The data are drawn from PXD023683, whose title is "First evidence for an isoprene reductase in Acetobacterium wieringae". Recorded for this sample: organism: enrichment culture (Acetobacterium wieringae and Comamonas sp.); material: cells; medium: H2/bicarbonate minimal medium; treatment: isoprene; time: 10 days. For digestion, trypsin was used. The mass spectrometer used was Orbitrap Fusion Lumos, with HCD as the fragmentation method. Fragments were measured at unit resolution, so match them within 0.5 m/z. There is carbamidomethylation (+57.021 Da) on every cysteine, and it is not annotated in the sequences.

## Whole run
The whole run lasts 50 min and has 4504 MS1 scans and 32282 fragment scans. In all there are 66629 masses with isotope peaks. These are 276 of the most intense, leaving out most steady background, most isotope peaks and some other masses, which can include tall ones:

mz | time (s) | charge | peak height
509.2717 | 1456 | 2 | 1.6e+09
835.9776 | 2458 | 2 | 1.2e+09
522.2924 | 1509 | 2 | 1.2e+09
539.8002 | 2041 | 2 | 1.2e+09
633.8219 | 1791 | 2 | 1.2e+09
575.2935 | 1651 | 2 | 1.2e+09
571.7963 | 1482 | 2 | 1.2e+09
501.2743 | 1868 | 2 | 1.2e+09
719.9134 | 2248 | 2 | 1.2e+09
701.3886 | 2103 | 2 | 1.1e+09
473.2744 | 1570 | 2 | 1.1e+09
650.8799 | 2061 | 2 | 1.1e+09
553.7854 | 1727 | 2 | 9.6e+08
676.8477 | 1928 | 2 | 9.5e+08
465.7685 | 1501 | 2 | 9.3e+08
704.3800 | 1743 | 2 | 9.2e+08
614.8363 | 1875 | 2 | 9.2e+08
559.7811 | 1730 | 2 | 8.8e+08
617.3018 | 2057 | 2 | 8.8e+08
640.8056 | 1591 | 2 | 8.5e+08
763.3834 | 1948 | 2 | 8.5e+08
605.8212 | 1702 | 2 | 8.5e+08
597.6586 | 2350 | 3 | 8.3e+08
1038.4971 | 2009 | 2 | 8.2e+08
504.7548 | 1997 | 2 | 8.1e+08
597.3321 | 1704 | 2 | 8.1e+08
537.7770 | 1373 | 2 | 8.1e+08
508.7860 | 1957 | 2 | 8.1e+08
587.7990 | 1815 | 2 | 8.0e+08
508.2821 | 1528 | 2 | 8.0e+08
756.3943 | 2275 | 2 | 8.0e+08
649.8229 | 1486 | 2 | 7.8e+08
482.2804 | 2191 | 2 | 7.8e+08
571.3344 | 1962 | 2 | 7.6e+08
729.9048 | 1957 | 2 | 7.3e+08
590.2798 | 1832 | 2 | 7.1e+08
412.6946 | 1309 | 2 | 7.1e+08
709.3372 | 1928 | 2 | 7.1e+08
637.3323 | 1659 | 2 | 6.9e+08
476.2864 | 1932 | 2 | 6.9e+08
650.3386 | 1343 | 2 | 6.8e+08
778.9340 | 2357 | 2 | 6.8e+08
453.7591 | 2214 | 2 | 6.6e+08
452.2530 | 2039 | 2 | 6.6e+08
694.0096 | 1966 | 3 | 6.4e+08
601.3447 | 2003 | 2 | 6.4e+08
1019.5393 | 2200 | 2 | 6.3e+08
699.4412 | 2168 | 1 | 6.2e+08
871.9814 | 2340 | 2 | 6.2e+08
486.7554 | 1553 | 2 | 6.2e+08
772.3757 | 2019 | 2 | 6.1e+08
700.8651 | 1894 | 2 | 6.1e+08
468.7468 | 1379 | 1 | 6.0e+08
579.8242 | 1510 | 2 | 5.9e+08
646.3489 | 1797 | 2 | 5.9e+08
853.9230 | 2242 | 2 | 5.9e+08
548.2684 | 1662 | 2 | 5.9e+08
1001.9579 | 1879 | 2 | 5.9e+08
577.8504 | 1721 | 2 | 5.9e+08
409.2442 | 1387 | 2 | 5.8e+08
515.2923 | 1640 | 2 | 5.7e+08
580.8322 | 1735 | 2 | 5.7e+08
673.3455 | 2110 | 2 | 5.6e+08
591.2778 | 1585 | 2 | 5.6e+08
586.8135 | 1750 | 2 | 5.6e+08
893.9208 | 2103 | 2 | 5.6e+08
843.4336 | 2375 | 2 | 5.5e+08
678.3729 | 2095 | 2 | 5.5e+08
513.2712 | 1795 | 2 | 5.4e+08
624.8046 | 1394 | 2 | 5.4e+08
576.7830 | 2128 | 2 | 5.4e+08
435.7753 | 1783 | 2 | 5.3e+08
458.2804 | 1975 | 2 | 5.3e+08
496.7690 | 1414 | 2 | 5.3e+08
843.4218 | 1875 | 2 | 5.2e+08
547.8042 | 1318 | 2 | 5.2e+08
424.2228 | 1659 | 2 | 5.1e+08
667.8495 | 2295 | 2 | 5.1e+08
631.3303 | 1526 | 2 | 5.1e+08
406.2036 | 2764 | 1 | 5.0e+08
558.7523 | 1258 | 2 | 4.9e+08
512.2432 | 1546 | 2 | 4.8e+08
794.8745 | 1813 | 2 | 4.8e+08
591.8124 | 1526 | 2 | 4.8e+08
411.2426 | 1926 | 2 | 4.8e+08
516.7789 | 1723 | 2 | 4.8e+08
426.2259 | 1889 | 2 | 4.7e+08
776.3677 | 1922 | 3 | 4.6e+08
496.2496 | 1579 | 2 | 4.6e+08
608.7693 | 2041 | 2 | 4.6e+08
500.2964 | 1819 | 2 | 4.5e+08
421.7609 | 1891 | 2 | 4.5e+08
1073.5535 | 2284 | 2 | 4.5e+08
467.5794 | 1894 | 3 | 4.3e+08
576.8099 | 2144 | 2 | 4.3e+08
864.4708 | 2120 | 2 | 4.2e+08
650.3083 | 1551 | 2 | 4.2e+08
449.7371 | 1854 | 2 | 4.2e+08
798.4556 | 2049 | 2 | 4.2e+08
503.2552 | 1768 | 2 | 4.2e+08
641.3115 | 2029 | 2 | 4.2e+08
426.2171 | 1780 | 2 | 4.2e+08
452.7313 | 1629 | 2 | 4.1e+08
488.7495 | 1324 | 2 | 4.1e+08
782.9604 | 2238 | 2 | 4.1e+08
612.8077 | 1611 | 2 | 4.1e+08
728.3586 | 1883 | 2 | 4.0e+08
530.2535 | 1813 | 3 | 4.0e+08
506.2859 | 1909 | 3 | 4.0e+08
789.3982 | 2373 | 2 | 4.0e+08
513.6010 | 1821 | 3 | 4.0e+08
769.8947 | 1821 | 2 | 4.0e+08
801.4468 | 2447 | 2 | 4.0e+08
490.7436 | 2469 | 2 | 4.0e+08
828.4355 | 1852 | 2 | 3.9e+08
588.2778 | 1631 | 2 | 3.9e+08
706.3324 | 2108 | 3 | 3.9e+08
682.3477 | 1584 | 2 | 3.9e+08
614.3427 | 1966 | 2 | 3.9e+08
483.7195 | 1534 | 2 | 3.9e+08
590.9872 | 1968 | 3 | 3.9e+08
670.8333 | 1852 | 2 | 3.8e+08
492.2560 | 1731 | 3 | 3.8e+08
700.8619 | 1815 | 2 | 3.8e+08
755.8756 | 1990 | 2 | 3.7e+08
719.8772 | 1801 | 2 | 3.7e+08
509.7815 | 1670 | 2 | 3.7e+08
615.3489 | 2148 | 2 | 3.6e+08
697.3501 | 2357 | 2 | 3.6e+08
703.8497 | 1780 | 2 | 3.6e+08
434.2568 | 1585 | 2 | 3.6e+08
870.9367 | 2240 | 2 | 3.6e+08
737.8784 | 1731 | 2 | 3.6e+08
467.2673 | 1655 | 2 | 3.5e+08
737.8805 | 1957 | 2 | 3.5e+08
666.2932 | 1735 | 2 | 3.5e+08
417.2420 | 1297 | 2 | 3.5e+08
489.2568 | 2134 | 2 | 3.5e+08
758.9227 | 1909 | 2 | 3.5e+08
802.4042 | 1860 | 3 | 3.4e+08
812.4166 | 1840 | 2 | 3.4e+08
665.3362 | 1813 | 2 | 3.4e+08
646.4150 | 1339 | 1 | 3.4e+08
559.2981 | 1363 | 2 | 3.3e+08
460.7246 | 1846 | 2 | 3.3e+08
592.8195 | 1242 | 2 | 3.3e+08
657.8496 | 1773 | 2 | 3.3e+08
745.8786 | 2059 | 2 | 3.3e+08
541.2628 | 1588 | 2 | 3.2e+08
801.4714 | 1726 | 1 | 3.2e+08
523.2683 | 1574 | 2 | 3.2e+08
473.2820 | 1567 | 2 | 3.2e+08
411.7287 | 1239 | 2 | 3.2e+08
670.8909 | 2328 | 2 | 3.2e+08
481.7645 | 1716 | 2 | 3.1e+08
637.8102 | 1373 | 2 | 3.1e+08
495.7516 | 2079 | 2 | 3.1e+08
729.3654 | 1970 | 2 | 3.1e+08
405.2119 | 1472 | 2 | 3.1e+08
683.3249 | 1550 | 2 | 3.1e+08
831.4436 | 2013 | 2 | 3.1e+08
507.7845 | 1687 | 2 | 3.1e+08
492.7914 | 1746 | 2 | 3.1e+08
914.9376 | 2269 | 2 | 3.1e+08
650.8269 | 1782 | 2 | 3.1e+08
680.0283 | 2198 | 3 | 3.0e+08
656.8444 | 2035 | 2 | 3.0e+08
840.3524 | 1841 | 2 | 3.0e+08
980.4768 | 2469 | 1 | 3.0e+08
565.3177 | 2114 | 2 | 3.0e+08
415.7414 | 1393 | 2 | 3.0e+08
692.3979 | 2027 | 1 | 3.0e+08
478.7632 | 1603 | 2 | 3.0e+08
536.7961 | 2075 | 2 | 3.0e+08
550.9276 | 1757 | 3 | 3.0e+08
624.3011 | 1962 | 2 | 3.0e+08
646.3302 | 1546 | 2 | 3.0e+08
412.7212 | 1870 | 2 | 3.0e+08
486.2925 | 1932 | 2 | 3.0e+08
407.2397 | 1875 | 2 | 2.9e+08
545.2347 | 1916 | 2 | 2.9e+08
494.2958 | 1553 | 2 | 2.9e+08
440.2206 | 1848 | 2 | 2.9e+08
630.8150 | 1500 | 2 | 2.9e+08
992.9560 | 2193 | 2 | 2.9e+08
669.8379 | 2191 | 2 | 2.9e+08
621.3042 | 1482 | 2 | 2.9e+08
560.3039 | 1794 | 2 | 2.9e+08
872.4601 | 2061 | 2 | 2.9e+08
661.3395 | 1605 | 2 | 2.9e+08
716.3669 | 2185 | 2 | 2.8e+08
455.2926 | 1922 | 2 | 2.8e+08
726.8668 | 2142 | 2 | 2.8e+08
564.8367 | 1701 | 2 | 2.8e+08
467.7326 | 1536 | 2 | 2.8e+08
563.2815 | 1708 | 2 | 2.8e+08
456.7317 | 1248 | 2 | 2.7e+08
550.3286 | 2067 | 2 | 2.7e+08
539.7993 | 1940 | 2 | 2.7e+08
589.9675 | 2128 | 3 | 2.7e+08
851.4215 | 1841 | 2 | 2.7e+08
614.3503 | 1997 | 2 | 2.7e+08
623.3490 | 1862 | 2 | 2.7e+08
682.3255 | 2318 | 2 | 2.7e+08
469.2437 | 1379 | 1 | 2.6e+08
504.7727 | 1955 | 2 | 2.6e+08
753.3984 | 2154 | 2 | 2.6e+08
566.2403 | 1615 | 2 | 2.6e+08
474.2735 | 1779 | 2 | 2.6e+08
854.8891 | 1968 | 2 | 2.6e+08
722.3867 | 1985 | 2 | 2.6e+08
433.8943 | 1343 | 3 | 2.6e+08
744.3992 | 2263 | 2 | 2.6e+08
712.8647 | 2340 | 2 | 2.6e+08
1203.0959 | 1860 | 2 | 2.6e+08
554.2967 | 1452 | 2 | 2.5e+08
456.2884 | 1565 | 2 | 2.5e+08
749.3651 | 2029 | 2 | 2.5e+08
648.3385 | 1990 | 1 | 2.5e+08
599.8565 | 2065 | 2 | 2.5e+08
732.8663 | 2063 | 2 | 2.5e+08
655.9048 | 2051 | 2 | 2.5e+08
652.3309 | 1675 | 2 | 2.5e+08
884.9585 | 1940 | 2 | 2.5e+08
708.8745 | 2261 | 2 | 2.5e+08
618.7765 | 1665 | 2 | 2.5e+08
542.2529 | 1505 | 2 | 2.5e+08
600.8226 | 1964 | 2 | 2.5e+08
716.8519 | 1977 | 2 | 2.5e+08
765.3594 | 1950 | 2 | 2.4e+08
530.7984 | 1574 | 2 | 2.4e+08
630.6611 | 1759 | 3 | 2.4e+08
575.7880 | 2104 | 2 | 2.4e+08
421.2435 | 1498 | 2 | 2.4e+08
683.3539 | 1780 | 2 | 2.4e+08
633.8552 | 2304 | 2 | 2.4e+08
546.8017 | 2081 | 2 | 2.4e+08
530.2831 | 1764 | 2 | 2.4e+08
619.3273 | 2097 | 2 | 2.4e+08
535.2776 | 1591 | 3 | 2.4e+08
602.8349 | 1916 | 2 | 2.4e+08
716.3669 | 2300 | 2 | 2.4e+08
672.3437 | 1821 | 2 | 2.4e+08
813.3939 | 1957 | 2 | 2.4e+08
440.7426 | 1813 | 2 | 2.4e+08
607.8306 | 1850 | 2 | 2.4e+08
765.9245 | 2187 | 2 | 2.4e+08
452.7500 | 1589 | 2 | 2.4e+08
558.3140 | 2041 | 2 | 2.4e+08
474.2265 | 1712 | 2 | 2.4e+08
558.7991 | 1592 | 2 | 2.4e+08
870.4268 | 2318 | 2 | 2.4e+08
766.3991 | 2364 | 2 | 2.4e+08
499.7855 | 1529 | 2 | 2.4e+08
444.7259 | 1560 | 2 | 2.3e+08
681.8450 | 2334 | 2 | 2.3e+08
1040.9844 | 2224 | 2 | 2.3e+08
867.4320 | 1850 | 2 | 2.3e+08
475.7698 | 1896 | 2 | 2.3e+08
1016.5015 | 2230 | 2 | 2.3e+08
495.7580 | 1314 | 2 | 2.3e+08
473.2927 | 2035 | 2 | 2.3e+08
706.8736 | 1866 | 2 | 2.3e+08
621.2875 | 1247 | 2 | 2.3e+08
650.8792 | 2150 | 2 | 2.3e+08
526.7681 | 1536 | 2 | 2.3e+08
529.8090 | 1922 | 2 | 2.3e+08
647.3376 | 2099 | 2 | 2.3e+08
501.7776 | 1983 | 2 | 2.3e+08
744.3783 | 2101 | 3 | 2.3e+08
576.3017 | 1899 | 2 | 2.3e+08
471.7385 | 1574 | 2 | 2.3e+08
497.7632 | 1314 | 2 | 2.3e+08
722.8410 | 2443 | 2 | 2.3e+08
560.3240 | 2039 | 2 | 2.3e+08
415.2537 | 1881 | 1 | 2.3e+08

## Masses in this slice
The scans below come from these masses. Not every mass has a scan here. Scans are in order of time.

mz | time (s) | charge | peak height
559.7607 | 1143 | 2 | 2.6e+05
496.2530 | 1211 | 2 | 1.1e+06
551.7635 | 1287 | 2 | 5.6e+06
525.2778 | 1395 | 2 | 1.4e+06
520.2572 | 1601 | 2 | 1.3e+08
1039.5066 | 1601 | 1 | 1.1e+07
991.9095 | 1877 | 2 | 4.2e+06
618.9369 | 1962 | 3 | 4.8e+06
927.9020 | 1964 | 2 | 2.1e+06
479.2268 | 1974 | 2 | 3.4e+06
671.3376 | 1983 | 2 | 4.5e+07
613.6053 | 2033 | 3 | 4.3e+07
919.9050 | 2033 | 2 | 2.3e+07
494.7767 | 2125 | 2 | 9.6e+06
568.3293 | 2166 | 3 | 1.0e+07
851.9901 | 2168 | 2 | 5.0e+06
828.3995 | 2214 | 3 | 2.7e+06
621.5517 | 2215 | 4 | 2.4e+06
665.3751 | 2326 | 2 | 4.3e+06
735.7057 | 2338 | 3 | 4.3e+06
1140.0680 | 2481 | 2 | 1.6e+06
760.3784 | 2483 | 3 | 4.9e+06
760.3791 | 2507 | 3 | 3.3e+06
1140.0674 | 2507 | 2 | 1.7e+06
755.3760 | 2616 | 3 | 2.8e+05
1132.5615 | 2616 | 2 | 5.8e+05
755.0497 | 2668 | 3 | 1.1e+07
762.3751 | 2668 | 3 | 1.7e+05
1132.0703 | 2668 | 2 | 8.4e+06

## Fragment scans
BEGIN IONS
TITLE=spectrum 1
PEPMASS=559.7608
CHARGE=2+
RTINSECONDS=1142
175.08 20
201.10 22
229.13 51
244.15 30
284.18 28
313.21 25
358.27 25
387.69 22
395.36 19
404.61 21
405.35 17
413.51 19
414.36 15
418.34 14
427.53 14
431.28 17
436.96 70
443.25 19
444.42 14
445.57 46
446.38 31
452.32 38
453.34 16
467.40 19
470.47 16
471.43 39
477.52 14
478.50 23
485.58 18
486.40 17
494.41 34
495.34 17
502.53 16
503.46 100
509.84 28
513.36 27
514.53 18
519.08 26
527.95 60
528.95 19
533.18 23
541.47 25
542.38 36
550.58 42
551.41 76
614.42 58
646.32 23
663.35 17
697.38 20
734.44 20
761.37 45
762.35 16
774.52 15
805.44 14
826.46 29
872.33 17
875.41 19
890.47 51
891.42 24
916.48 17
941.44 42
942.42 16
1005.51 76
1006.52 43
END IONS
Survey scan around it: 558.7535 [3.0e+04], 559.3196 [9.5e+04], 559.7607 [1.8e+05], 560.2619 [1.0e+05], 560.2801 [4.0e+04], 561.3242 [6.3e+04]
Ion assignments: y2 at 284.18, y4 at 513.36, y5 at 614.42, y6 at 761.37, y7 at 890.47, y8 at 1005.51, y8(2+) at 503.46, b2 at 229.13, b3 at 358.27, a2 at 201.10, parent-H2O(2+) at 550.58, y6 M+1 at 762.35, y7 M+1 at 891.42, y8 M+1 at 1006.52
Putative peptide: IDEM[Oxidation]TTQHK
Est. probability: 99%
Next best: none

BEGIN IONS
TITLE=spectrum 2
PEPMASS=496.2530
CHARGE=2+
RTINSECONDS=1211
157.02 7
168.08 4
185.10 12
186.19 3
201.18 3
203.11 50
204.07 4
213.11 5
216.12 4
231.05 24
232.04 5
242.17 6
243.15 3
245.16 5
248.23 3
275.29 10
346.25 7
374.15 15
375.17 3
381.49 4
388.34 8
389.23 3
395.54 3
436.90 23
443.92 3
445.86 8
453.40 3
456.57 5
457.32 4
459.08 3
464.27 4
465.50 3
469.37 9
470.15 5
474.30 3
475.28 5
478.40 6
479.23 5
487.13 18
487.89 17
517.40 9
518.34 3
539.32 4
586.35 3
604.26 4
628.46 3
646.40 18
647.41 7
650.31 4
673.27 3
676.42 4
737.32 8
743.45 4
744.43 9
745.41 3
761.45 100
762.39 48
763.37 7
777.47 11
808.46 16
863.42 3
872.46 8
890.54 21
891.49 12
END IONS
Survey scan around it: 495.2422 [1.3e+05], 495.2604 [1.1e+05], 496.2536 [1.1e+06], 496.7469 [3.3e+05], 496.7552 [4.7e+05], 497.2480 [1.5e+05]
Ion assignments: y2 at 275.29, y3 at 388.34, y4 at 517.40, y5 at 646.40, y6 at 761.45, y7 at 890.54, y7(2+) at 445.86, b2 at 231.05, b3 at 346.25, b4 at 475.28, b5 at 604.26, y5-H2O at 628.46, y6-H2O at 743.45, y6-NH3 at 744.43, y7-H2O at 872.46, y7-H2O(2+) at 436.90, b2-H2O at 213.11, a2 at 203.11, parent-H2O(2+) at 487.13, y4 M+1 at 518.34, y5 M+1 at 647.41, y6-NH3 M+1 at 745.41, y6 M+1 at 762.39, y7 M+1 at 891.49
Putative peptide: TEDEELKK
Est. probability: 85%
Next best: anything else - 15%

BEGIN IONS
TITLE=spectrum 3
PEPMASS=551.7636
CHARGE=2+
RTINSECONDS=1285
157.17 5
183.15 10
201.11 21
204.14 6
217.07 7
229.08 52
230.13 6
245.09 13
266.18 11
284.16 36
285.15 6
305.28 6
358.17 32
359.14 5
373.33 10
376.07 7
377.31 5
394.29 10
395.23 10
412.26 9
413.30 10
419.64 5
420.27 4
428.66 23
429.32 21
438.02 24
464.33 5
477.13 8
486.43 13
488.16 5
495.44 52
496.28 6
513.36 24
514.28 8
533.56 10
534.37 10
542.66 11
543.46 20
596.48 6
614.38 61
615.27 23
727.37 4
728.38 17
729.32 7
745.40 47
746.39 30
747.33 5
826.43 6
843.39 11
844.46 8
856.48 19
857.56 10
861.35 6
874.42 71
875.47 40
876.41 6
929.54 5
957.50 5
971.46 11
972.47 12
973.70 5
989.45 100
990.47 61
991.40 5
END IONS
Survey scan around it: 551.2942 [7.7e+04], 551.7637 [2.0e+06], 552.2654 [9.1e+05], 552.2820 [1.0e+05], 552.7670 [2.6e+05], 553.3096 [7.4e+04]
Compared with scan 1, this peptide measures about 15.99 Da lighter. Shared peaks include scan 1's b2, b3, y2, y4 and y5. Moved by the same mass, divided by the ion's charge: that scan's y6 to 745.40, y7 to 874.42, y8 to 989.45, y8(2+) to 495.44.
Ion assignments: y2 at 284.16, y3 at 412.26, y4 at 513.36, y5 at 614.38, y6 at 745.40, y6(2+) at 373.33, y7 at 874.42, y8 at 989.45, y8(2+) at 495.44, b2 at 229.08, b3 at 358.17, y2-H2O at 266.18, y3-H2O at 394.29, y6-H2O at 727.37, y6-NH3 at 728.38, y7-H2O at 856.48, y8-H2O at 971.46, y8-NH3 at 972.47, a2 at 201.11, parent-H2O(2+) at 542.66, b3 M+1 at 359.14, y4 M+1 at 514.28, y5 M+1 at 615.27, y6-NH3 M+1 at 729.32, y6 M+1 at 746.39, y7-H2O M+1 at 857.56, y7 M+1 at 875.47, y8 M+1 at 990.47
Putative peptide: IDEMTTQHK
Est. probability: 99%
Next best: none

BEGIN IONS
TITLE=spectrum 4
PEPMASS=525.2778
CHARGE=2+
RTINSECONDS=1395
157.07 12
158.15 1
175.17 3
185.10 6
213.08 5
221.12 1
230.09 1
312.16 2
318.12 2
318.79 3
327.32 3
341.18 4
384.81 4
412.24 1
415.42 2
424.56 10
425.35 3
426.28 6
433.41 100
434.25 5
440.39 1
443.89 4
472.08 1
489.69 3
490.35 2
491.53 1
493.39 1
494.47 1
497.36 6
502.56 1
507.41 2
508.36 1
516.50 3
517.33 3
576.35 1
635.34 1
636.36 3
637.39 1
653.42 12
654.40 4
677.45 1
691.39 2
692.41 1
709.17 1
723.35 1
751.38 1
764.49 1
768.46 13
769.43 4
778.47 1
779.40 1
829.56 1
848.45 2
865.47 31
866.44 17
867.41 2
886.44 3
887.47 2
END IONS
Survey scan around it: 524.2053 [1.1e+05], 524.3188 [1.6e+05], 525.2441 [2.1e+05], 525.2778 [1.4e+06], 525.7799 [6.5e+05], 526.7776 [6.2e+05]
Ion assignments: y1 at 175.17, y3 at 426.28, y5 at 653.42, y5(2+) at 327.32, y6 at 768.46, y6(2+) at 384.81, y7 at 865.47, y7(2+) at 433.41, b2 at 185.10, y5-NH3 at 636.36, a5 at 497.36, y1-H2O or a2 at 157.07, parent-H2O(2+) at 516.50, y5-NH3 M+1 at 637.39, y5 M+1 at 654.40, y6 M+1 at 769.43, y7 M+1 at 866.44
Putative peptide: ALPDQVNHR
Est. probability: 95%
Next best: none

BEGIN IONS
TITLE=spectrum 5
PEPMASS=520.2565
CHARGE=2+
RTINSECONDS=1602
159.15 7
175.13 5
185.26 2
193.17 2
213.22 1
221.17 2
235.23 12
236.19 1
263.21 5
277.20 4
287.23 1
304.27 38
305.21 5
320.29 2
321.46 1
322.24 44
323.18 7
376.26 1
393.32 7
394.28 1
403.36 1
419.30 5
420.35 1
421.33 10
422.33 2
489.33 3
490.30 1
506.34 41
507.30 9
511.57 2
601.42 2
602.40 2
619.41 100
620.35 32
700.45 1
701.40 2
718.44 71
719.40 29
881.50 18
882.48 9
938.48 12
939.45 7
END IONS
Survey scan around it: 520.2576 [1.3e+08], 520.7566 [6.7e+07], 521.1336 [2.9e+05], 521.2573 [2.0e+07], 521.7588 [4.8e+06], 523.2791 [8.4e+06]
Ion assignments: y1 at 175.13, y2 at 304.27, y3 at 419.30, y4 at 506.34, y5 at 619.41, y6 at 718.44, y7 at 881.50, y8 at 938.48, b2 at 159.15, b3 at 322.24, b4 at 421.33, y4-NH3 at 489.33, y5-H2O at 601.42, y5-NH3 at 602.40, y6-H2O at 700.45, a4 at 393.32, parent-H2O(2+) at 511.57, y3 M+1 at 420.35, b4 M+1 at 422.33, y4-NH3 M+1 at 490.30, y4 M+1 at 507.30, y5 M+1 at 620.35, y6 M+1 at 719.40, y7 M+1 at 882.48, y8 M+1 at 939.45
Putative peptide: TGYVISDER
Est. probability: 99%
Next best: none

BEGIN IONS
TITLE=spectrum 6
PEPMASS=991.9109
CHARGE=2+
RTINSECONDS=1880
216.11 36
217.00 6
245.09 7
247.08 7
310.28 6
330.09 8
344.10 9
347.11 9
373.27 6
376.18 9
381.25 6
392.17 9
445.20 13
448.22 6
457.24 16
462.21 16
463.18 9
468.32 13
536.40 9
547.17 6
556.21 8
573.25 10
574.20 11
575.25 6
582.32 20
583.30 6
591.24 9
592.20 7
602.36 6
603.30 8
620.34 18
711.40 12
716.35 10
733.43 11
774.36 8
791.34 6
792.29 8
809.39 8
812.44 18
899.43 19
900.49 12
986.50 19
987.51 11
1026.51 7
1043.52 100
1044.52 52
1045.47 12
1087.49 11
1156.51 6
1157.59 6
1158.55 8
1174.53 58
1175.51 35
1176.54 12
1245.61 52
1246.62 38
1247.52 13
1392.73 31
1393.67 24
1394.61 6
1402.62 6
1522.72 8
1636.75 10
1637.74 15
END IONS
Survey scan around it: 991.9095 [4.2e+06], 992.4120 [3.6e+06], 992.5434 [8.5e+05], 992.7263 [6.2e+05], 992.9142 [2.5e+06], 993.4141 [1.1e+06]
Ion assignments: y2 at 310.28, y3 at 381.25, y4 at 468.32, y5 at 582.32, y6 at 711.40, y7 at 812.44, y8 at 899.43, y9 at 986.50, y10 at 1043.52, y11 at 1174.53, y12 at 1245.61, y13 at 1392.73, y15 at 1636.75, b2 at 216.11, b3 at 347.11, b4 at 462.21, b5 at 591.24, b7 at 809.39, y10-NH3 at 1026.51, y11-H2O at 1156.51, y11-NH3 at 1157.59, b3-NH3 at 330.09, b4-NH3 at 445.20, b5-H2O at 573.25, b5-NH3 at 574.20, b7-H2O at 791.34, b7-NH3 at 792.29, y5 M+1 at 583.30, y8 M+1 at 900.49, y9 M+1 at 987.51, y10 M+1 at 1044.52, y11 M+1 at 1175.51, y12 M+1 at 1246.62, y13 M+1 at 1393.67
Putative peptide: TNMDEFAMGSSTENSAYK
Est. probability: 99%
Next best: none

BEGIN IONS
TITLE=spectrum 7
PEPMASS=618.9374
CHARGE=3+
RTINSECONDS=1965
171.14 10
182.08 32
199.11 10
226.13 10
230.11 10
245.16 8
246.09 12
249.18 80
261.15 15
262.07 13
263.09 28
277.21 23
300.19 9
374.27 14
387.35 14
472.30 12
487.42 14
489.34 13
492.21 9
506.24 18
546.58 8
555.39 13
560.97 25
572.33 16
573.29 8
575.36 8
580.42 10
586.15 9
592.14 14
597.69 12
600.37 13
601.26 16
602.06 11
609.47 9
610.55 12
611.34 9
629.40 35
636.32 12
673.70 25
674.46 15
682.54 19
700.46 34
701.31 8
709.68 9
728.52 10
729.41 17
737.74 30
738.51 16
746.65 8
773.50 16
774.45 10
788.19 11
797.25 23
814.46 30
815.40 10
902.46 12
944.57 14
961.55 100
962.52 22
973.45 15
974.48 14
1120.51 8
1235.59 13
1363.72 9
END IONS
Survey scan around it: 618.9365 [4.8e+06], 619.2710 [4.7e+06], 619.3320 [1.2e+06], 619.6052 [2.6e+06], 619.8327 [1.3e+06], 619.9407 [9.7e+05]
Ion assignments: y2 at 261.15, y3 at 374.27, y4 at 489.34, y5 at 636.32, y6 at 773.50, y6(2+) at 387.35, y7 at 902.46, y8 at 973.45, y8(2+) at 487.42, y9 at 1120.51, y9(2+) at 560.97, y10 at 1235.59, y11 at 1363.72, y11(2+) at 682.54, y12(2+) at 746.65, y13(2+) at 797.25, b2 at 263.09, b4 at 492.21, b10(2+) at 610.55, y4-NH3 at 472.30, b10-H2O(2+) at 601.26, b2-H2O or y4(2+) at 245.16, y6 M+1 at 774.45
Putative peptide: DM[Oxidation]TQQDFAEHFDLNK
Est. probability: 99%
Next best: none

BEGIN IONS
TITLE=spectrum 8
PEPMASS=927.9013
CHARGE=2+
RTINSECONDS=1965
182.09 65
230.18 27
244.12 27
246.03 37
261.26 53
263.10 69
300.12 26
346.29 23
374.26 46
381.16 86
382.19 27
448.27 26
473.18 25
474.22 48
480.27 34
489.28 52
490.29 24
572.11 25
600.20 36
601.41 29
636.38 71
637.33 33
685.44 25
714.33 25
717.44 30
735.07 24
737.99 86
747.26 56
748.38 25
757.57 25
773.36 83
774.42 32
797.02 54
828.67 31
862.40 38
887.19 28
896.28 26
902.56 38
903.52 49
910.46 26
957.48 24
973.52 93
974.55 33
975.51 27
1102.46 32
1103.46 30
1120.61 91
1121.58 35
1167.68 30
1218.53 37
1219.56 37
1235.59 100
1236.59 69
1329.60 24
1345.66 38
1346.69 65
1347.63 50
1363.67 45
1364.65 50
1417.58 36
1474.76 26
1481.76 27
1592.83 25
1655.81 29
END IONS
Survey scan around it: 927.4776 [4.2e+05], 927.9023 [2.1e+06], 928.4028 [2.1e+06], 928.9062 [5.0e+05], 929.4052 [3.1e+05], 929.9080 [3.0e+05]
Same neutral mass as scan 7, at another charge and at about the same time. Shared peaks include that scan's y5, y6, y7, y8, y9, y10, y11 and y13(2+).
Ion assignments: y2 at 261.26, y3 at 374.26, y4 at 489.28, y5 at 636.38, y6 at 773.36, y7 at 902.56, y8 at 973.52, y9 at 1120.61, y10 at 1235.59, y11 at 1363.67, y13 at 1592.83, y13(2+) at 797.02, b2 at 263.10, b12 at 1481.76, y2-NH3 at 244.12, y12-NH3 at 1474.76, b3-H2O at 346.29, b4-H2O at 474.22, b6-H2O at 717.44, y5 M+1 at 637.33, y6 M+1 at 774.42, y8 M+1 at 974.55, y9 M+1 at 1121.58, y10 M+1 at 1236.59
Putative peptide: DM[Oxidation]TQQDFAEHFDLNK
Est. probability: 99%
Next best: none

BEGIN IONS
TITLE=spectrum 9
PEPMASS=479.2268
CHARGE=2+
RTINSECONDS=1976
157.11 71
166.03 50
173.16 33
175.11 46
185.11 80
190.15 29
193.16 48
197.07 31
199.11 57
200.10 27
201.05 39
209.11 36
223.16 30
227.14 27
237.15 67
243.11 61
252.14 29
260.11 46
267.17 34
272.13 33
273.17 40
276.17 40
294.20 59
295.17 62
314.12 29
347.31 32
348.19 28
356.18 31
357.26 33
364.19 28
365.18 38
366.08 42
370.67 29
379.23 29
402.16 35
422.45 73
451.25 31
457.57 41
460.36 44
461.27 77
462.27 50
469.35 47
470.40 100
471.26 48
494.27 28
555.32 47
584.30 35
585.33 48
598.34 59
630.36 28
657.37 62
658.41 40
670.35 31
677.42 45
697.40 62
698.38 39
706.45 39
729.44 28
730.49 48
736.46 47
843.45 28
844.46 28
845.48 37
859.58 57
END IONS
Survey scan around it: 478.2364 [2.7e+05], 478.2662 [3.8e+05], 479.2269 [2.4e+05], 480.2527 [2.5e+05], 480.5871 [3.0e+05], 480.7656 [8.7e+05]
Ion assignments: -
Putative peptide: none found

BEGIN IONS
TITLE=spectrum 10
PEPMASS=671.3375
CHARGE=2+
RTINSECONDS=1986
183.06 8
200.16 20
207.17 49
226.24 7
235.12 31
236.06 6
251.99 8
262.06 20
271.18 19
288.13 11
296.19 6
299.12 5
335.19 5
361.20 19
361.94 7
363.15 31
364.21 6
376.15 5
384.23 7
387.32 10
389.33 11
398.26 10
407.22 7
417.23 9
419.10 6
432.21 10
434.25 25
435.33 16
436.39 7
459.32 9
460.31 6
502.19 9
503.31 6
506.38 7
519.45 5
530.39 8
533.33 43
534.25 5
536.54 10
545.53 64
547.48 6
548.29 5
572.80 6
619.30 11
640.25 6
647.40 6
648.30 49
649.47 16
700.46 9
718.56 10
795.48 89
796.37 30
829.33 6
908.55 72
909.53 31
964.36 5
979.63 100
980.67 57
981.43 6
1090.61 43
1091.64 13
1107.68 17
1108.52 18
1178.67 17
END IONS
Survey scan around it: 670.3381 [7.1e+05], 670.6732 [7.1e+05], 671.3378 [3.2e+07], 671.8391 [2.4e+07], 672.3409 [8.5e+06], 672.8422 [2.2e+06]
Ion assignments: y2 at 262.06, y3 at 361.20, y4 at 432.21, y5 at 533.33, y6 at 648.30, y7 at 795.48, y7(2+) at 398.26, y8 at 908.55, y9 at 979.63, y10 at 1107.68, y11 at 1178.67, b2 at 235.12, b3 at 363.15, b4 at 434.25, b5 at 547.48, y7-H2O(2+) at 389.33, y10-NH3 at 1090.61, b4-NH3 at 417.23, b5-NH3 at 530.39, a2 at 207.17, a3 at 335.19, a5 at 519.45, b3 M+1 at 364.21, y5 M+1 at 534.25, y6 M+1 at 649.47, y7 M+1 at 796.37, y8 M+1 at 909.53, y9 M+1 at 980.67, y10-NH3 M+1 at 1091.64
Putative peptide: YAQALFDTAVDK
Est. probability: 99%
Next best: none

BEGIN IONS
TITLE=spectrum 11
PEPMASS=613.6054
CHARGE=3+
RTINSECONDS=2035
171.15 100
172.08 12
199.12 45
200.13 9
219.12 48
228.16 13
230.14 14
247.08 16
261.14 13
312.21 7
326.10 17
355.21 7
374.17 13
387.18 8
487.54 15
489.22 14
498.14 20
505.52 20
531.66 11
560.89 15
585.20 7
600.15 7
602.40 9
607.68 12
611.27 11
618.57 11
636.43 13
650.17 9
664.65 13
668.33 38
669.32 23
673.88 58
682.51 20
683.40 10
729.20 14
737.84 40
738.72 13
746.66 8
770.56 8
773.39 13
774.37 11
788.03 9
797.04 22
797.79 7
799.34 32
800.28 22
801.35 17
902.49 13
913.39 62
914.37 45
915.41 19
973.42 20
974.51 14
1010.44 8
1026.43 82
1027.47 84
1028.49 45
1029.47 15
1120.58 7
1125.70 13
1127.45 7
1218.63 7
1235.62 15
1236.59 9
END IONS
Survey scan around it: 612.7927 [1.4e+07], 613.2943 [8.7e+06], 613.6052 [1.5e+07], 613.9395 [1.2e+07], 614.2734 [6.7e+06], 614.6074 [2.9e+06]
Compared with scan 8, this peptide measures about 15.99 Da lighter. The peaks in common include scan 8's y4, y5, y6, y7, y8, y9, y10 and y13(2+). Moved by the same mass: scan 8's b2 to 247.08.
Ion assignments: y2 at 261.14, y3 at 374.17, y4 at 489.22, y5 at 636.43, y6 at 773.39, y6(2+) at 387.18, y7 at 902.49, y8 at 973.42, y8(2+) at 487.54, y9 at 1120.58, y9(2+) at 560.89, y10 at 1235.62, y10(2+) at 618.57, y11(2+) at 682.51, y12(2+) at 746.66, y12(3+) at 498.14, y13(2+) at 797.04, y13(3+) at 531.66, b2 at 247.08, b10(2+) at 602.40, y10-NH3 at 1218.63, y13-H2O(2+) at 788.03, a2 at 219.12, parent-H2O(3+) at 607.68, y8 M+1 at 974.51, y10 M+1 at 1236.59
Putative peptide: DMTQQDFAEHFDLNK
Est. probability: 99%
Next best: none

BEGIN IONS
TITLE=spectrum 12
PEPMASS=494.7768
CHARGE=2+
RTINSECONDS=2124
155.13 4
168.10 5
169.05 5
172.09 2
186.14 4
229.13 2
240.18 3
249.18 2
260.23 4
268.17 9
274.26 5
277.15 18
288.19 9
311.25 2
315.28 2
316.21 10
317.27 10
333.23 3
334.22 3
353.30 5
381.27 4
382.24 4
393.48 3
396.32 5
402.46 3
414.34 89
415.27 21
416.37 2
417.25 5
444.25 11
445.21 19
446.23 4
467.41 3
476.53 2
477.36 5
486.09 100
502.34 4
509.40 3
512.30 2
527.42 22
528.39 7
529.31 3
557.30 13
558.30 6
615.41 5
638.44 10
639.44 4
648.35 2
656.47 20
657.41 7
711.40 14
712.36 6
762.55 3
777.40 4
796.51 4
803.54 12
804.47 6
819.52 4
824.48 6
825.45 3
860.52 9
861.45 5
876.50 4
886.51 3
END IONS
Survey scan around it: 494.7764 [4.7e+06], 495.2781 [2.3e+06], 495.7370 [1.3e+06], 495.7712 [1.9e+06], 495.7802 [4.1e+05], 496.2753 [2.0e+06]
Ion assignments: y2 at 260.23, y3 at 317.27, y4 at 414.34, y5 at 527.42, y6 at 656.47, y7 at 803.54, y8 at 860.52, b2 at 186.14, b3 at 333.23, y4-H2O at 396.32, y5-H2O at 509.40, y6-H2O at 638.44, b2-H2O at 168.10, b3-H2O at 315.28, b3-NH3 at 316.21, b4-H2O at 444.25, b4-NH3 at 445.21, b5-H2O at 557.30, b7-H2O at 711.40, b8-H2O at 824.48, parent-H2O(2+) at 486.09, y4 M+1 at 415.27, b4-NH3 M+1 at 446.23, y5 M+1 at 528.39, y6 M+1 at 657.41, y7 M+1 at 804.47, y8 M+1 at 861.45
Putative peptide: QGFEIPGIK
Est. probability: 99%
Next best: none

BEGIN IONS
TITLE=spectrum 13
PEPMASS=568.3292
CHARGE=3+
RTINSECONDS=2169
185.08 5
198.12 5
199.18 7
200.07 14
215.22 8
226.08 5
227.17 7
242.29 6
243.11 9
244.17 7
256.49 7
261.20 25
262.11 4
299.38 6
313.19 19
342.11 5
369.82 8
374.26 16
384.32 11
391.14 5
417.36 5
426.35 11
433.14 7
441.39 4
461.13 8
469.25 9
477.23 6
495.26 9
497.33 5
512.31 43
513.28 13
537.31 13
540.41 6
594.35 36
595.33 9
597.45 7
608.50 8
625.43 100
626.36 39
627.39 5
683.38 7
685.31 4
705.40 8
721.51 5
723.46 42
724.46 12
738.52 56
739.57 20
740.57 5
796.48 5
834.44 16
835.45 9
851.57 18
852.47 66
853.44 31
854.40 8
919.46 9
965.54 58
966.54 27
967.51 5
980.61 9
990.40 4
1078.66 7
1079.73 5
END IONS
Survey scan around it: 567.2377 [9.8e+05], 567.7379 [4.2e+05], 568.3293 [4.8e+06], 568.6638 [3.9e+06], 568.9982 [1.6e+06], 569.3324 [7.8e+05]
Ion assignments: y2 at 261.20, y3 at 374.26, y4 at 537.31, y5 at 594.35, y6 at 723.46, y7 at 852.47, y8 at 965.54, y9 at 1078.66, b2 at 200.07, b4 at 384.32, b5 at 512.31, b6 at 625.43, b7 at 738.52, b7(2+) at 369.82, b8 at 851.57, b8(2+) at 426.35, b9 at 980.61, y2-H2O at 243.11, y6-H2O at 705.40, y7-H2O at 834.44, b5-NH3 at 495.26, b7-NH3 at 721.51, a6 at 597.45, b3 or b6(2+) at 313.19, b5 M+1 at 513.28, y5 M+1 at 595.33, b6 M+1 at 626.36, y6 M+1 at 724.46, b7 M+1 at 739.57, y7-H2O M+1 at 835.45, y7 M+1 at 853.44, y8 M+1 at 966.54, y9 M+1 at 1079.73
Putative peptide: KAIAQILLEEGYINK
Est. probability: 99%
Next best: none

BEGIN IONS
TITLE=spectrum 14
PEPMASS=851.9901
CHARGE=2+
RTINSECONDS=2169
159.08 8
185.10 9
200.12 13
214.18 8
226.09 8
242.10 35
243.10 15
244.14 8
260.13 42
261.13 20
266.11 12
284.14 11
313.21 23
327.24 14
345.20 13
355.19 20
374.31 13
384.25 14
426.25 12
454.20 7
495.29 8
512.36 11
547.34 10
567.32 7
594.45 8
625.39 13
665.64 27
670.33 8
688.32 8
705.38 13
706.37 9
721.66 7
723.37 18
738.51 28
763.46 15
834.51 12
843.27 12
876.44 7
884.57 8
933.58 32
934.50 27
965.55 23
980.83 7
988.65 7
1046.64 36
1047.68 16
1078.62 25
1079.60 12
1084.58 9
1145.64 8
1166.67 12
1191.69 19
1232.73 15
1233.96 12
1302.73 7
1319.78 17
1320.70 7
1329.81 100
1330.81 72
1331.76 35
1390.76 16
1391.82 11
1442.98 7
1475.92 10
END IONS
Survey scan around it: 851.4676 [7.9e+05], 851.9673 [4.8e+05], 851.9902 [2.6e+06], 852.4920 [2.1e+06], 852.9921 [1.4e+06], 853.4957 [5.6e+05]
The same neutral mass as scan 13, in a different charge state and at about the same time. The peaks in common include that scan's b7, b9, y2, y3, y5, y6, y8 and y9.
Ion assignments: y2 at 261.13, y3 at 374.31, y5 at 594.45, y6 at 723.37, y8 at 965.55, y9 at 1078.62, y10 at 1191.69, y11 at 1319.78, y12 at 1390.76, b2 at 200.12, b3 at 313.21, b4 at 384.25, b5 at 512.36, b6 at 625.39, b7 at 738.51, b9 at 980.83, b11 at 1166.67, b12 at 1329.81, b12(2+) at 665.64, b13 at 1442.98, y6-H2O at 705.38, y11-NH3 at 1302.73, b5-NH3 at 495.29, b8-NH3 or y7-H2O at 834.51, parent-H2O(2+) at 843.27, y9 M+1 at 1079.60, y11 M+1 at 1320.70, b12 M+1 at 1330.81, y12 M+1 at 1391.82
Putative peptide: KAIAQILLEEGYINK
Est. probability: 99%
Next best: none

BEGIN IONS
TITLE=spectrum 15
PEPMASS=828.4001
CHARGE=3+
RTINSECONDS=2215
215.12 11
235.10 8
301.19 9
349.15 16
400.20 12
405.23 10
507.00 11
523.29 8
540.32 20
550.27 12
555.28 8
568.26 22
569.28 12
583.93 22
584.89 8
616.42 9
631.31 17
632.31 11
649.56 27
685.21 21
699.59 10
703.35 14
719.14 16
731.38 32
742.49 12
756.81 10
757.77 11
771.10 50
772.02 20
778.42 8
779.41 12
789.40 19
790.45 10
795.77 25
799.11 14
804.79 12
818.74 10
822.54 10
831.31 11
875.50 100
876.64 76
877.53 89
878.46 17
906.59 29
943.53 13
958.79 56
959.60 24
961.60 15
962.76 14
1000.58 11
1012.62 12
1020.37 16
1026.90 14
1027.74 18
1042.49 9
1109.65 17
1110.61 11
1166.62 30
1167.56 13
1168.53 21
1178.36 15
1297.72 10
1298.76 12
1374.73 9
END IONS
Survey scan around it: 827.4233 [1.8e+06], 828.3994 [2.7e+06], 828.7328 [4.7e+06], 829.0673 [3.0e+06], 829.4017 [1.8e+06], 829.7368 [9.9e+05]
Ion assignments: y3 at 405.23, y5 at 631.31, y6 at 778.42, y7 at 875.50, y8 at 1012.62, y8(2+) at 507.00, y9 at 1109.65, y9(2+) at 555.28, y10 at 1166.62, y10(2+) at 583.93, y11 at 1297.72, y11(2+) at 649.56, y13(2+) at 742.49, y14(2+) at 771.10, y17(2+) at 958.79, b2 at 215.12, b5 at 568.26, b6 at 731.38, b8 at 943.53, b9 at 1000.58, b13 at 1374.73, b15(2+) at 804.79, b5-H2O at 550.27, a5 at 540.32, a6 at 703.35, parent-H2O(3+) at 822.54, y9 M+1 at 1110.61, y10 M+1 at 1167.56
Putative peptide: VDDTHYVLGSVMGPHPFPEMVR
Est. probability: 99%
Next best: none

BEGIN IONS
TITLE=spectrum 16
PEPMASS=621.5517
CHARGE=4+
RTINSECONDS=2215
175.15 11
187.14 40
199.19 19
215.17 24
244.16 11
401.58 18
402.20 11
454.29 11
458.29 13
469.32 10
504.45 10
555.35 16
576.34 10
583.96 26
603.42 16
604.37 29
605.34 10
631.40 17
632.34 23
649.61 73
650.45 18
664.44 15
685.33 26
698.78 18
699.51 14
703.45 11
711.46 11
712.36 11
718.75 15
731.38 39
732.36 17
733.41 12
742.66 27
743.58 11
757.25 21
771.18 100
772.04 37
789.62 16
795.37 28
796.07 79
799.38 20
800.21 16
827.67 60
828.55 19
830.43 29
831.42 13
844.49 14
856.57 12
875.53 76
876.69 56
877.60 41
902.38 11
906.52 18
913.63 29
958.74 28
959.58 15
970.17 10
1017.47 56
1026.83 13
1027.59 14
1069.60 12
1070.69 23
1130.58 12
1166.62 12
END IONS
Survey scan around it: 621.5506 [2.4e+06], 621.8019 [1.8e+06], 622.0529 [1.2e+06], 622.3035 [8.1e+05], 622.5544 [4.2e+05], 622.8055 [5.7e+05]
Same neutral mass as scan 15, at another charge and at about the same time. The peaks in common include that scan's y7, y9(2+), y10, y10(2+), y11(2+), y13(2+), y14(2+) and y17(2+).
Ion assignments: y1 at 175.15, y5 at 631.40, y7 at 875.53, y9(2+) at 555.35, y10 at 1166.62, y10(2+) at 583.96, y11(2+) at 649.61, y12(2+) at 698.78, y13(2+) at 742.66, y14(2+) at 771.18, y15(2+) at 827.67, y17(2+) at 958.74, y18(3+) at 685.33, b2 at 215.17, b6 at 731.38, b7 at 830.43, b10-H2O at 1069.60, b16-H2O(2+) at 844.49, a2 at 187.14, b6 M+1 at 732.36, b7 M+1 at 831.42
Putative peptide: VDDTHYVLGSVMGPHPFPEMVR
Est. probability: 99%
Next best: none

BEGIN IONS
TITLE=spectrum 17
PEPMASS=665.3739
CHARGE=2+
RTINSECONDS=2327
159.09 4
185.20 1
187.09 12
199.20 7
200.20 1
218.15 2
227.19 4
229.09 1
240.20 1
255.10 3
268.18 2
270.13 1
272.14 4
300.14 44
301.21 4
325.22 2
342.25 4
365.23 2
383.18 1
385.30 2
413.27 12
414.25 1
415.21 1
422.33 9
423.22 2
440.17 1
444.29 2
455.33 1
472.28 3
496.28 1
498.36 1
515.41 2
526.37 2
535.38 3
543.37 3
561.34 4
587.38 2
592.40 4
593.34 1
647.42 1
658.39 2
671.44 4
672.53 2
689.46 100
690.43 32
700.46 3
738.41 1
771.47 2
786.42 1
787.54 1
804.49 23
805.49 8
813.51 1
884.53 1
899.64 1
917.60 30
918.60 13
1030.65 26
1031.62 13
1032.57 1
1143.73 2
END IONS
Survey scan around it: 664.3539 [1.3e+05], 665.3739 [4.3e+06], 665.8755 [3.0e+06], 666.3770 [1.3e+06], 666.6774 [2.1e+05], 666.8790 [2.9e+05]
Ion assignments: y3 at 365.23, y4 at 422.33, y5 at 535.38, y6 at 592.40, y7 at 689.46, y8 at 804.49, y9 at 917.60, y10 at 1030.65, b2 at 187.09, b3 at 300.14, b4 at 413.27, b7 at 738.41, y7-H2O at 671.44, a2 at 159.09, a3 at 272.14, a4 at 385.30, b4 M+1 at 414.25, y4 M+1 at 423.22, y6 M+1 at 593.34, y7-H2O M+1 at 672.53, y7 M+1 at 690.43, y8 M+1 at 805.49, y9 M+1 at 918.60, y10 M+1 at 1031.62
Putative peptide: DAIILDPGIGFAK
Est. probability: 99%
Next best: none

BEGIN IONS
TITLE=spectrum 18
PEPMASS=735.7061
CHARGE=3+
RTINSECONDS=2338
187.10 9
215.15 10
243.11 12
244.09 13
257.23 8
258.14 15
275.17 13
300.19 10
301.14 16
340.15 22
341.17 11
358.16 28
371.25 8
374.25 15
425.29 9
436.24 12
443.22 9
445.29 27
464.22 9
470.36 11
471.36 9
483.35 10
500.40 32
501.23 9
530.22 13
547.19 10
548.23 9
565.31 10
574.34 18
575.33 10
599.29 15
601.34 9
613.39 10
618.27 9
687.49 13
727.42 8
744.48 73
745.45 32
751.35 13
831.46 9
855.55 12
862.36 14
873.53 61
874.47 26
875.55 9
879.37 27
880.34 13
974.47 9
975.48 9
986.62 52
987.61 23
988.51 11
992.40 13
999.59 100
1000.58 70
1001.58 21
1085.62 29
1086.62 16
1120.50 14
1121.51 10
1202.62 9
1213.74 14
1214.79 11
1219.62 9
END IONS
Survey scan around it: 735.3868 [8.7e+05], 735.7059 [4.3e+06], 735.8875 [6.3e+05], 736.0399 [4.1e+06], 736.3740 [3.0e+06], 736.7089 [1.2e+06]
Ion assignments: y2 at 275.17, y3 at 374.25, y4 at 445.29, y5 at 574.34, y6 at 687.49, y7 at 744.48, y8 at 873.53, y9 at 986.62, y10 at 1085.62, y11 at 1213.74, b2 at 187.10, b3 at 301.14, b4 at 464.22, b5 at 565.31, b7 at 751.35, b8 at 879.37, b9 at 992.40, b10 at 1120.50, b11 at 1219.62, y2-H2O at 257.23, y2-NH3 at 258.14, y7-NH3 at 727.42, b5-H2O at 547.19, b6-H2O at 618.27, b8-NH3 at 862.36, b9-H2O at 974.47, b11-H2O(2+) at 601.34, a4 at 436.24, y7 M+1 at 745.45, y8 M+1 at 874.47, b8 M+1 at 880.34, y9 M+1 at 987.61, y10 M+1 at 1086.62, b10 M+1 at 1121.51, y11 M+1 at 1214.79
Putative peptide: ADNYTADQIQVLEGLEAVQK
Est. probability: 99%
Next best: none

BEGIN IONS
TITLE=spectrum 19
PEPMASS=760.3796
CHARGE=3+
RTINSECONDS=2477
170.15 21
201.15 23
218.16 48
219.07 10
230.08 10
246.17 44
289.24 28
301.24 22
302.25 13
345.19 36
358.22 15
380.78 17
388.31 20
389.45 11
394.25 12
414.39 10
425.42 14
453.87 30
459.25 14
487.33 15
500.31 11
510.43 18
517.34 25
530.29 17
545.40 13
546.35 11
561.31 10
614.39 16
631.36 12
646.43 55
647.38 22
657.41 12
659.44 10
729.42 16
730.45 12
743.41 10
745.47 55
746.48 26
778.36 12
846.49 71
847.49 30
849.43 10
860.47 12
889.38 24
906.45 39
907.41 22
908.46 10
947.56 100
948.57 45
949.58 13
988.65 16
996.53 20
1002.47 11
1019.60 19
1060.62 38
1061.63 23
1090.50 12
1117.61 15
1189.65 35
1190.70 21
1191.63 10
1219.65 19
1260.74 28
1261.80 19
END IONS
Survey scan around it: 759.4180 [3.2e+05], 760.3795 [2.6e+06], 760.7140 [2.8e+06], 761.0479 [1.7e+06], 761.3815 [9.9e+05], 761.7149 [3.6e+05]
Ion assignments: y2 at 218.16, y3 at 289.24, y4 at 388.31, y5 at 517.34, y6 at 646.43, y7 at 745.47, y8 at 846.49, y9 at 947.56, y10 at 1060.62, y11 at 1189.65, y12 at 1260.74, b2 at 246.17, b3 at 345.19, b4 at 459.25, b5 at 530.29, b6 at 631.36, b7 at 778.36, b8 at 849.43, b9 at 906.45, b9(2+) at 453.87, b10 at 1019.60, b11 at 1090.50, b12 at 1219.65, y2-NH3 at 201.15, y5-NH3 at 500.31, b9-NH3 at 889.38, b10-NH3 at 1002.47, y6 M+1 at 647.38, y7 M+1 at 746.48, y8 M+1 at 847.49, b9 M+1 at 907.41, y9 M+1 at 948.57, y10 M+1 at 1061.63, y11 M+1 at 1190.70, y12 M+1 at 1261.80
Putative peptide: NMVNATM[Oxidation]AGLAELTTVEEVAAK
Est. probability: 99%
Next best: none

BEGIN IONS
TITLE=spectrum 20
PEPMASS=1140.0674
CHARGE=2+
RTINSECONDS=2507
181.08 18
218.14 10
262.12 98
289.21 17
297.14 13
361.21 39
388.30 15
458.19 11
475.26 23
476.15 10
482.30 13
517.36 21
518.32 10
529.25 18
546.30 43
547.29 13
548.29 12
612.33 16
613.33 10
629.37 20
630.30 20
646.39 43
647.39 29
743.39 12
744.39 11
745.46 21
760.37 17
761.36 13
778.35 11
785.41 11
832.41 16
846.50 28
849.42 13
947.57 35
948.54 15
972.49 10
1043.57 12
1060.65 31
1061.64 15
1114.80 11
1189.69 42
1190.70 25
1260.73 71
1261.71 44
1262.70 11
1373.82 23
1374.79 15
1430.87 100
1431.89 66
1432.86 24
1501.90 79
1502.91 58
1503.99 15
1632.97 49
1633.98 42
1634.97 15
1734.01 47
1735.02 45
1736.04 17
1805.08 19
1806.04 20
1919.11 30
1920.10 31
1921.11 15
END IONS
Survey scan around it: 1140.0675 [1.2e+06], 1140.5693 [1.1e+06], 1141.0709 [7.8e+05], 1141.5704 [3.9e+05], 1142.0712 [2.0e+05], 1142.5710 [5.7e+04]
The same neutral mass as scan 19, at another charge and at about the same time. A modification may sit on another residue here, which would move the fragments between the two sites. Shared peaks include that scan's y5, y6, y7, y8, y9, y10, y11 and y12.
Ion assignments: y2 at 218.14, y3 at 289.21, y4 at 388.30, y5 at 517.36, y6 at 646.39, y7 at 745.46, y8 at 846.50, y9 at 947.57, y10 at 1060.65, y11 at 1189.69, y12 at 1260.73, y13 at 1373.82, y14 at 1430.87, y15 at 1501.90, y16 at 1632.97, y17 at 1734.01, y18 at 1805.08, y19 at 1919.11, b2 at 262.12, b3 at 361.21, b4 at 475.26, b5 at 546.30, b6 at 647.39, b7 at 778.35, b8 at 849.42, y10-NH3 at 1043.57, b4-NH3 at 458.19, b5-NH3 at 529.25, b6-NH3 at 630.30, b7-H2O at 760.37, b8-NH3 at 832.41, b6-H2O or y6-NH3 at 629.37, b4 M+1 at 476.15, b5 M+1 at 547.29, y9 M+1 at 948.54, y10 M+1 at 1061.64, y11 M+1 at 1190.70, y12 M+1 at 1261.71, y13 M+1 at 1374.79, y14 M+1 at 1431.89, y15 M+1 at 1502.91, y16 M+1 at 1633.98, y17 M+1 at 1735.02, y18 M+1 at 1806.04, y19 M+1 at 1920.10
Putative peptide: NM[Oxidation]VNATMAGLAELTTVEEVAAK
Est. probability: 99%
Next best: none

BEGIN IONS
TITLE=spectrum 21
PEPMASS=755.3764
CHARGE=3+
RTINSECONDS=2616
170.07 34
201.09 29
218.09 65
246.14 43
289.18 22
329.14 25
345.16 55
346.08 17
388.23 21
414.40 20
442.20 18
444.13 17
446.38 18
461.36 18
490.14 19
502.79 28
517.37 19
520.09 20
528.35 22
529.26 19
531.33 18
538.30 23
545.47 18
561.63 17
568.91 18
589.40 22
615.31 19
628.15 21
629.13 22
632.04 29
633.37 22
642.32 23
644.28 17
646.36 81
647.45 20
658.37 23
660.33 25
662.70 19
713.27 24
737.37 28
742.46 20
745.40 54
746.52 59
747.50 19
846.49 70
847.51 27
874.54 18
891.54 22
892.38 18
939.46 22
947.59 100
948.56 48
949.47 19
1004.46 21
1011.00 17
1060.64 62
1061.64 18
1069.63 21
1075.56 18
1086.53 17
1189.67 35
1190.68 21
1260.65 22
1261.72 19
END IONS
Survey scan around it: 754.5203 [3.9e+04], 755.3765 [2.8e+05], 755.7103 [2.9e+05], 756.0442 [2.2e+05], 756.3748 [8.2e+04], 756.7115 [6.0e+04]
Compared with scan 19, the neutral mass is about 15.01 Da lighter. The peaks in common include scan 19's y5, y6, y7, y8, y9, y10, y11 and y12. Moved by the same mass: scan 19's b10 to 1004.46.
Ion assignments: y3 at 289.18, y4 at 388.23, y5 at 517.37, y6 at 646.36, y7 at 745.40, y8 at 846.49, y9 at 947.59, y10 at 1060.64, y11 at 1189.67, y12 at 1260.65, b2 at 246.14, b3 at 345.16, b5 at 531.33, b10 at 1004.46, b11(2+) at 538.30, b17(2+) at 874.54, y2-NH3 at 201.09, y15-H2O(2+) at 742.46, b4-H2O at 442.20, y2 or a2 at 218.09, b11 or y21(2+) at 1075.56, y6 M+1 at 647.45, y8 M+1 at 847.51, y9 M+1 at 948.56, y10 M+1 at 1061.64, y11 M+1 at 1190.68, y12 M+1 at 1261.72
Putative peptide: NMVN[Deamidated]ATMAGLAELTTVEEVAAK
Est. probability: 90%
Next best: none

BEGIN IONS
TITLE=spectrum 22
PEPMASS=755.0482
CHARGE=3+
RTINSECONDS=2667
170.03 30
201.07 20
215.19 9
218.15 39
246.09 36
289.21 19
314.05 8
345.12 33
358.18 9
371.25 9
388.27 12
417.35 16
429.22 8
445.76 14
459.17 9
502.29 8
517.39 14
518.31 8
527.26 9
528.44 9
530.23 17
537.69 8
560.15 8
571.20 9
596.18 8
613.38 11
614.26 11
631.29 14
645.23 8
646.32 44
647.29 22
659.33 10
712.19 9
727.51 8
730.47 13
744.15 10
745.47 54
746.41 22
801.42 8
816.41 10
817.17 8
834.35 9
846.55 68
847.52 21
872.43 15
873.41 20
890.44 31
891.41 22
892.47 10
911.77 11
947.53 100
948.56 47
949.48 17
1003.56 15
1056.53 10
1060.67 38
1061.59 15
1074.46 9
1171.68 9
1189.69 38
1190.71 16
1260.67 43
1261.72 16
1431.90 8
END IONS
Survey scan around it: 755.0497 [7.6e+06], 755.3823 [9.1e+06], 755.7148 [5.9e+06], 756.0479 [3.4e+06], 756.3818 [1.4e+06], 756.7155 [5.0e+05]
Compared with scan 21, this peptide measures about 0.98 Da lighter. The peaks in common include that scan's y5, y6, y7, y8, y9, y10, y11 and y12.
Ion assignments: y2 at 218.15, y3 at 289.21, y4 at 388.27, y5 at 517.39, y6 at 646.32, y7 at 745.47, y8 at 846.55, y9 at 947.53, y10 at 1060.67, y11 at 1189.69, y12 at 1260.67, b2 at 246.09, b3 at 345.12, b4 at 459.17, b5 at 530.23, b6 at 631.29, b8(2+) at 417.35, b9 at 890.44, b9(2+) at 445.76, b10 at 1003.56, b11 at 1074.46, b11(2+) at 537.69, y4-NH3 at 371.25, y7-H2O at 727.51, y11-H2O at 1171.68, b6-H2O at 613.38, b6-NH3 at 614.26, b8-NH3 at 816.41, b9-H2O at 872.43, b9-NH3 at 873.41, b11-H2O at 1056.53, a5 or b10(2+) at 502.29, y6 M+1 at 647.29, y7 M+1 at 746.41, y8 M+1 at 847.52, b9 M+1 at 891.41, y9 M+1 at 948.56, y10 M+1 at 1061.59, y11 M+1 at 1190.71, y12 M+1 at 1261.72
Putative peptide: NMVNATMAGLAELTTVEEVAAK
Est. probability: 99%
Next best: none

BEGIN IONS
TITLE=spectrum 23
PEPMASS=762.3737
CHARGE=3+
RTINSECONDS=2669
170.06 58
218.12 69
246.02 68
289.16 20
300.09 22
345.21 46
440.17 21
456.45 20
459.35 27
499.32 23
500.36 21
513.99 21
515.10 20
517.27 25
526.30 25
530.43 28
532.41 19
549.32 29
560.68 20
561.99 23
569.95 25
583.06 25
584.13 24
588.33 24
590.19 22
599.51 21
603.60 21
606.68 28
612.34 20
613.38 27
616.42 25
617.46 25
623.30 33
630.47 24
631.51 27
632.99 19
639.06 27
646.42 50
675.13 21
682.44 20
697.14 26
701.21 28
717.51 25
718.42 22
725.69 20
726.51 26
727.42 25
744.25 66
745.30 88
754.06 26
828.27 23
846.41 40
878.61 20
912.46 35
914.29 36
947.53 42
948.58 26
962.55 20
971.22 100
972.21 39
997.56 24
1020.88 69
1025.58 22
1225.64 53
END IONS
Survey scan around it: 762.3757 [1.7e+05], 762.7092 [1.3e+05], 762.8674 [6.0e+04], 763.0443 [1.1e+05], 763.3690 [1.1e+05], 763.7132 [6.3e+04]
Ion assignments: -
Putative peptide: unassigned

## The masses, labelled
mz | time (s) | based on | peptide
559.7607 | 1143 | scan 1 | IDEM[Oxidation]TTQHK
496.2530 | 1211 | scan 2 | TEDEELKK
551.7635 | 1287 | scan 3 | IDEMTTQHK
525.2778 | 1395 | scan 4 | ALPDQVNHR
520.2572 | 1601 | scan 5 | TGYVISDER
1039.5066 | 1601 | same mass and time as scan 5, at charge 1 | TGYVISDER
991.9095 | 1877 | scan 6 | TNMDEFAMGSSTENSAYK
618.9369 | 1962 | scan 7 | DM[Oxidation]TQQDFAEHFDLNK
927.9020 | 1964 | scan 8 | DM[Oxidation]TQQDFAEHFDLNK
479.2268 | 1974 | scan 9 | unassigned
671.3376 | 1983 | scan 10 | YAQALFDTAVDK
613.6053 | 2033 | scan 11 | DMTQQDFAEHFDLNK
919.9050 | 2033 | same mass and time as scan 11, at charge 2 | DMTQQDFAEHFDLNK
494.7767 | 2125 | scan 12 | QGFEIPGIK
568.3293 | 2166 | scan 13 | KAIAQILLEEGYINK
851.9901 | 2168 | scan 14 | KAIAQILLEEGYINK
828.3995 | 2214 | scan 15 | VDDTHYVLGSVMGPHPFPEMVR
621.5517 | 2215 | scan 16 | VDDTHYVLGSVMGPHPFPEMVR
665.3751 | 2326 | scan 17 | DAIILDPGIGFAK
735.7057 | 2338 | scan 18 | ADNYTADQIQVLEGLEAVQK
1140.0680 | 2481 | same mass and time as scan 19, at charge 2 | NMVNATM[Oxidation]AGLAELTTVEEVAAK
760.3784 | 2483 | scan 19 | NMVNATM[Oxidation]AGLAELTTVEEVAAK
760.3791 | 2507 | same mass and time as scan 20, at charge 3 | NM[Oxidation]VNATMAGLAELTTVEEVAAK
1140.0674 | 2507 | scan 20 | NM[Oxidation]VNATMAGLAELTTVEEVAAK
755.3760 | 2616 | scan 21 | NMVN[Deamidated]ATMAGLAELTTVEEVAAK
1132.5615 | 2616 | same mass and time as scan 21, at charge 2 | NMVN[Deamidated]ATMAGLAELTTVEEVAAK
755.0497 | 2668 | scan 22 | NMVNATMAGLAELTTVEEVAAK
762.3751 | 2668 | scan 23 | unassigned
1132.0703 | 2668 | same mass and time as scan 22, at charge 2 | NMVNATMAGLAELTTVEEVAAK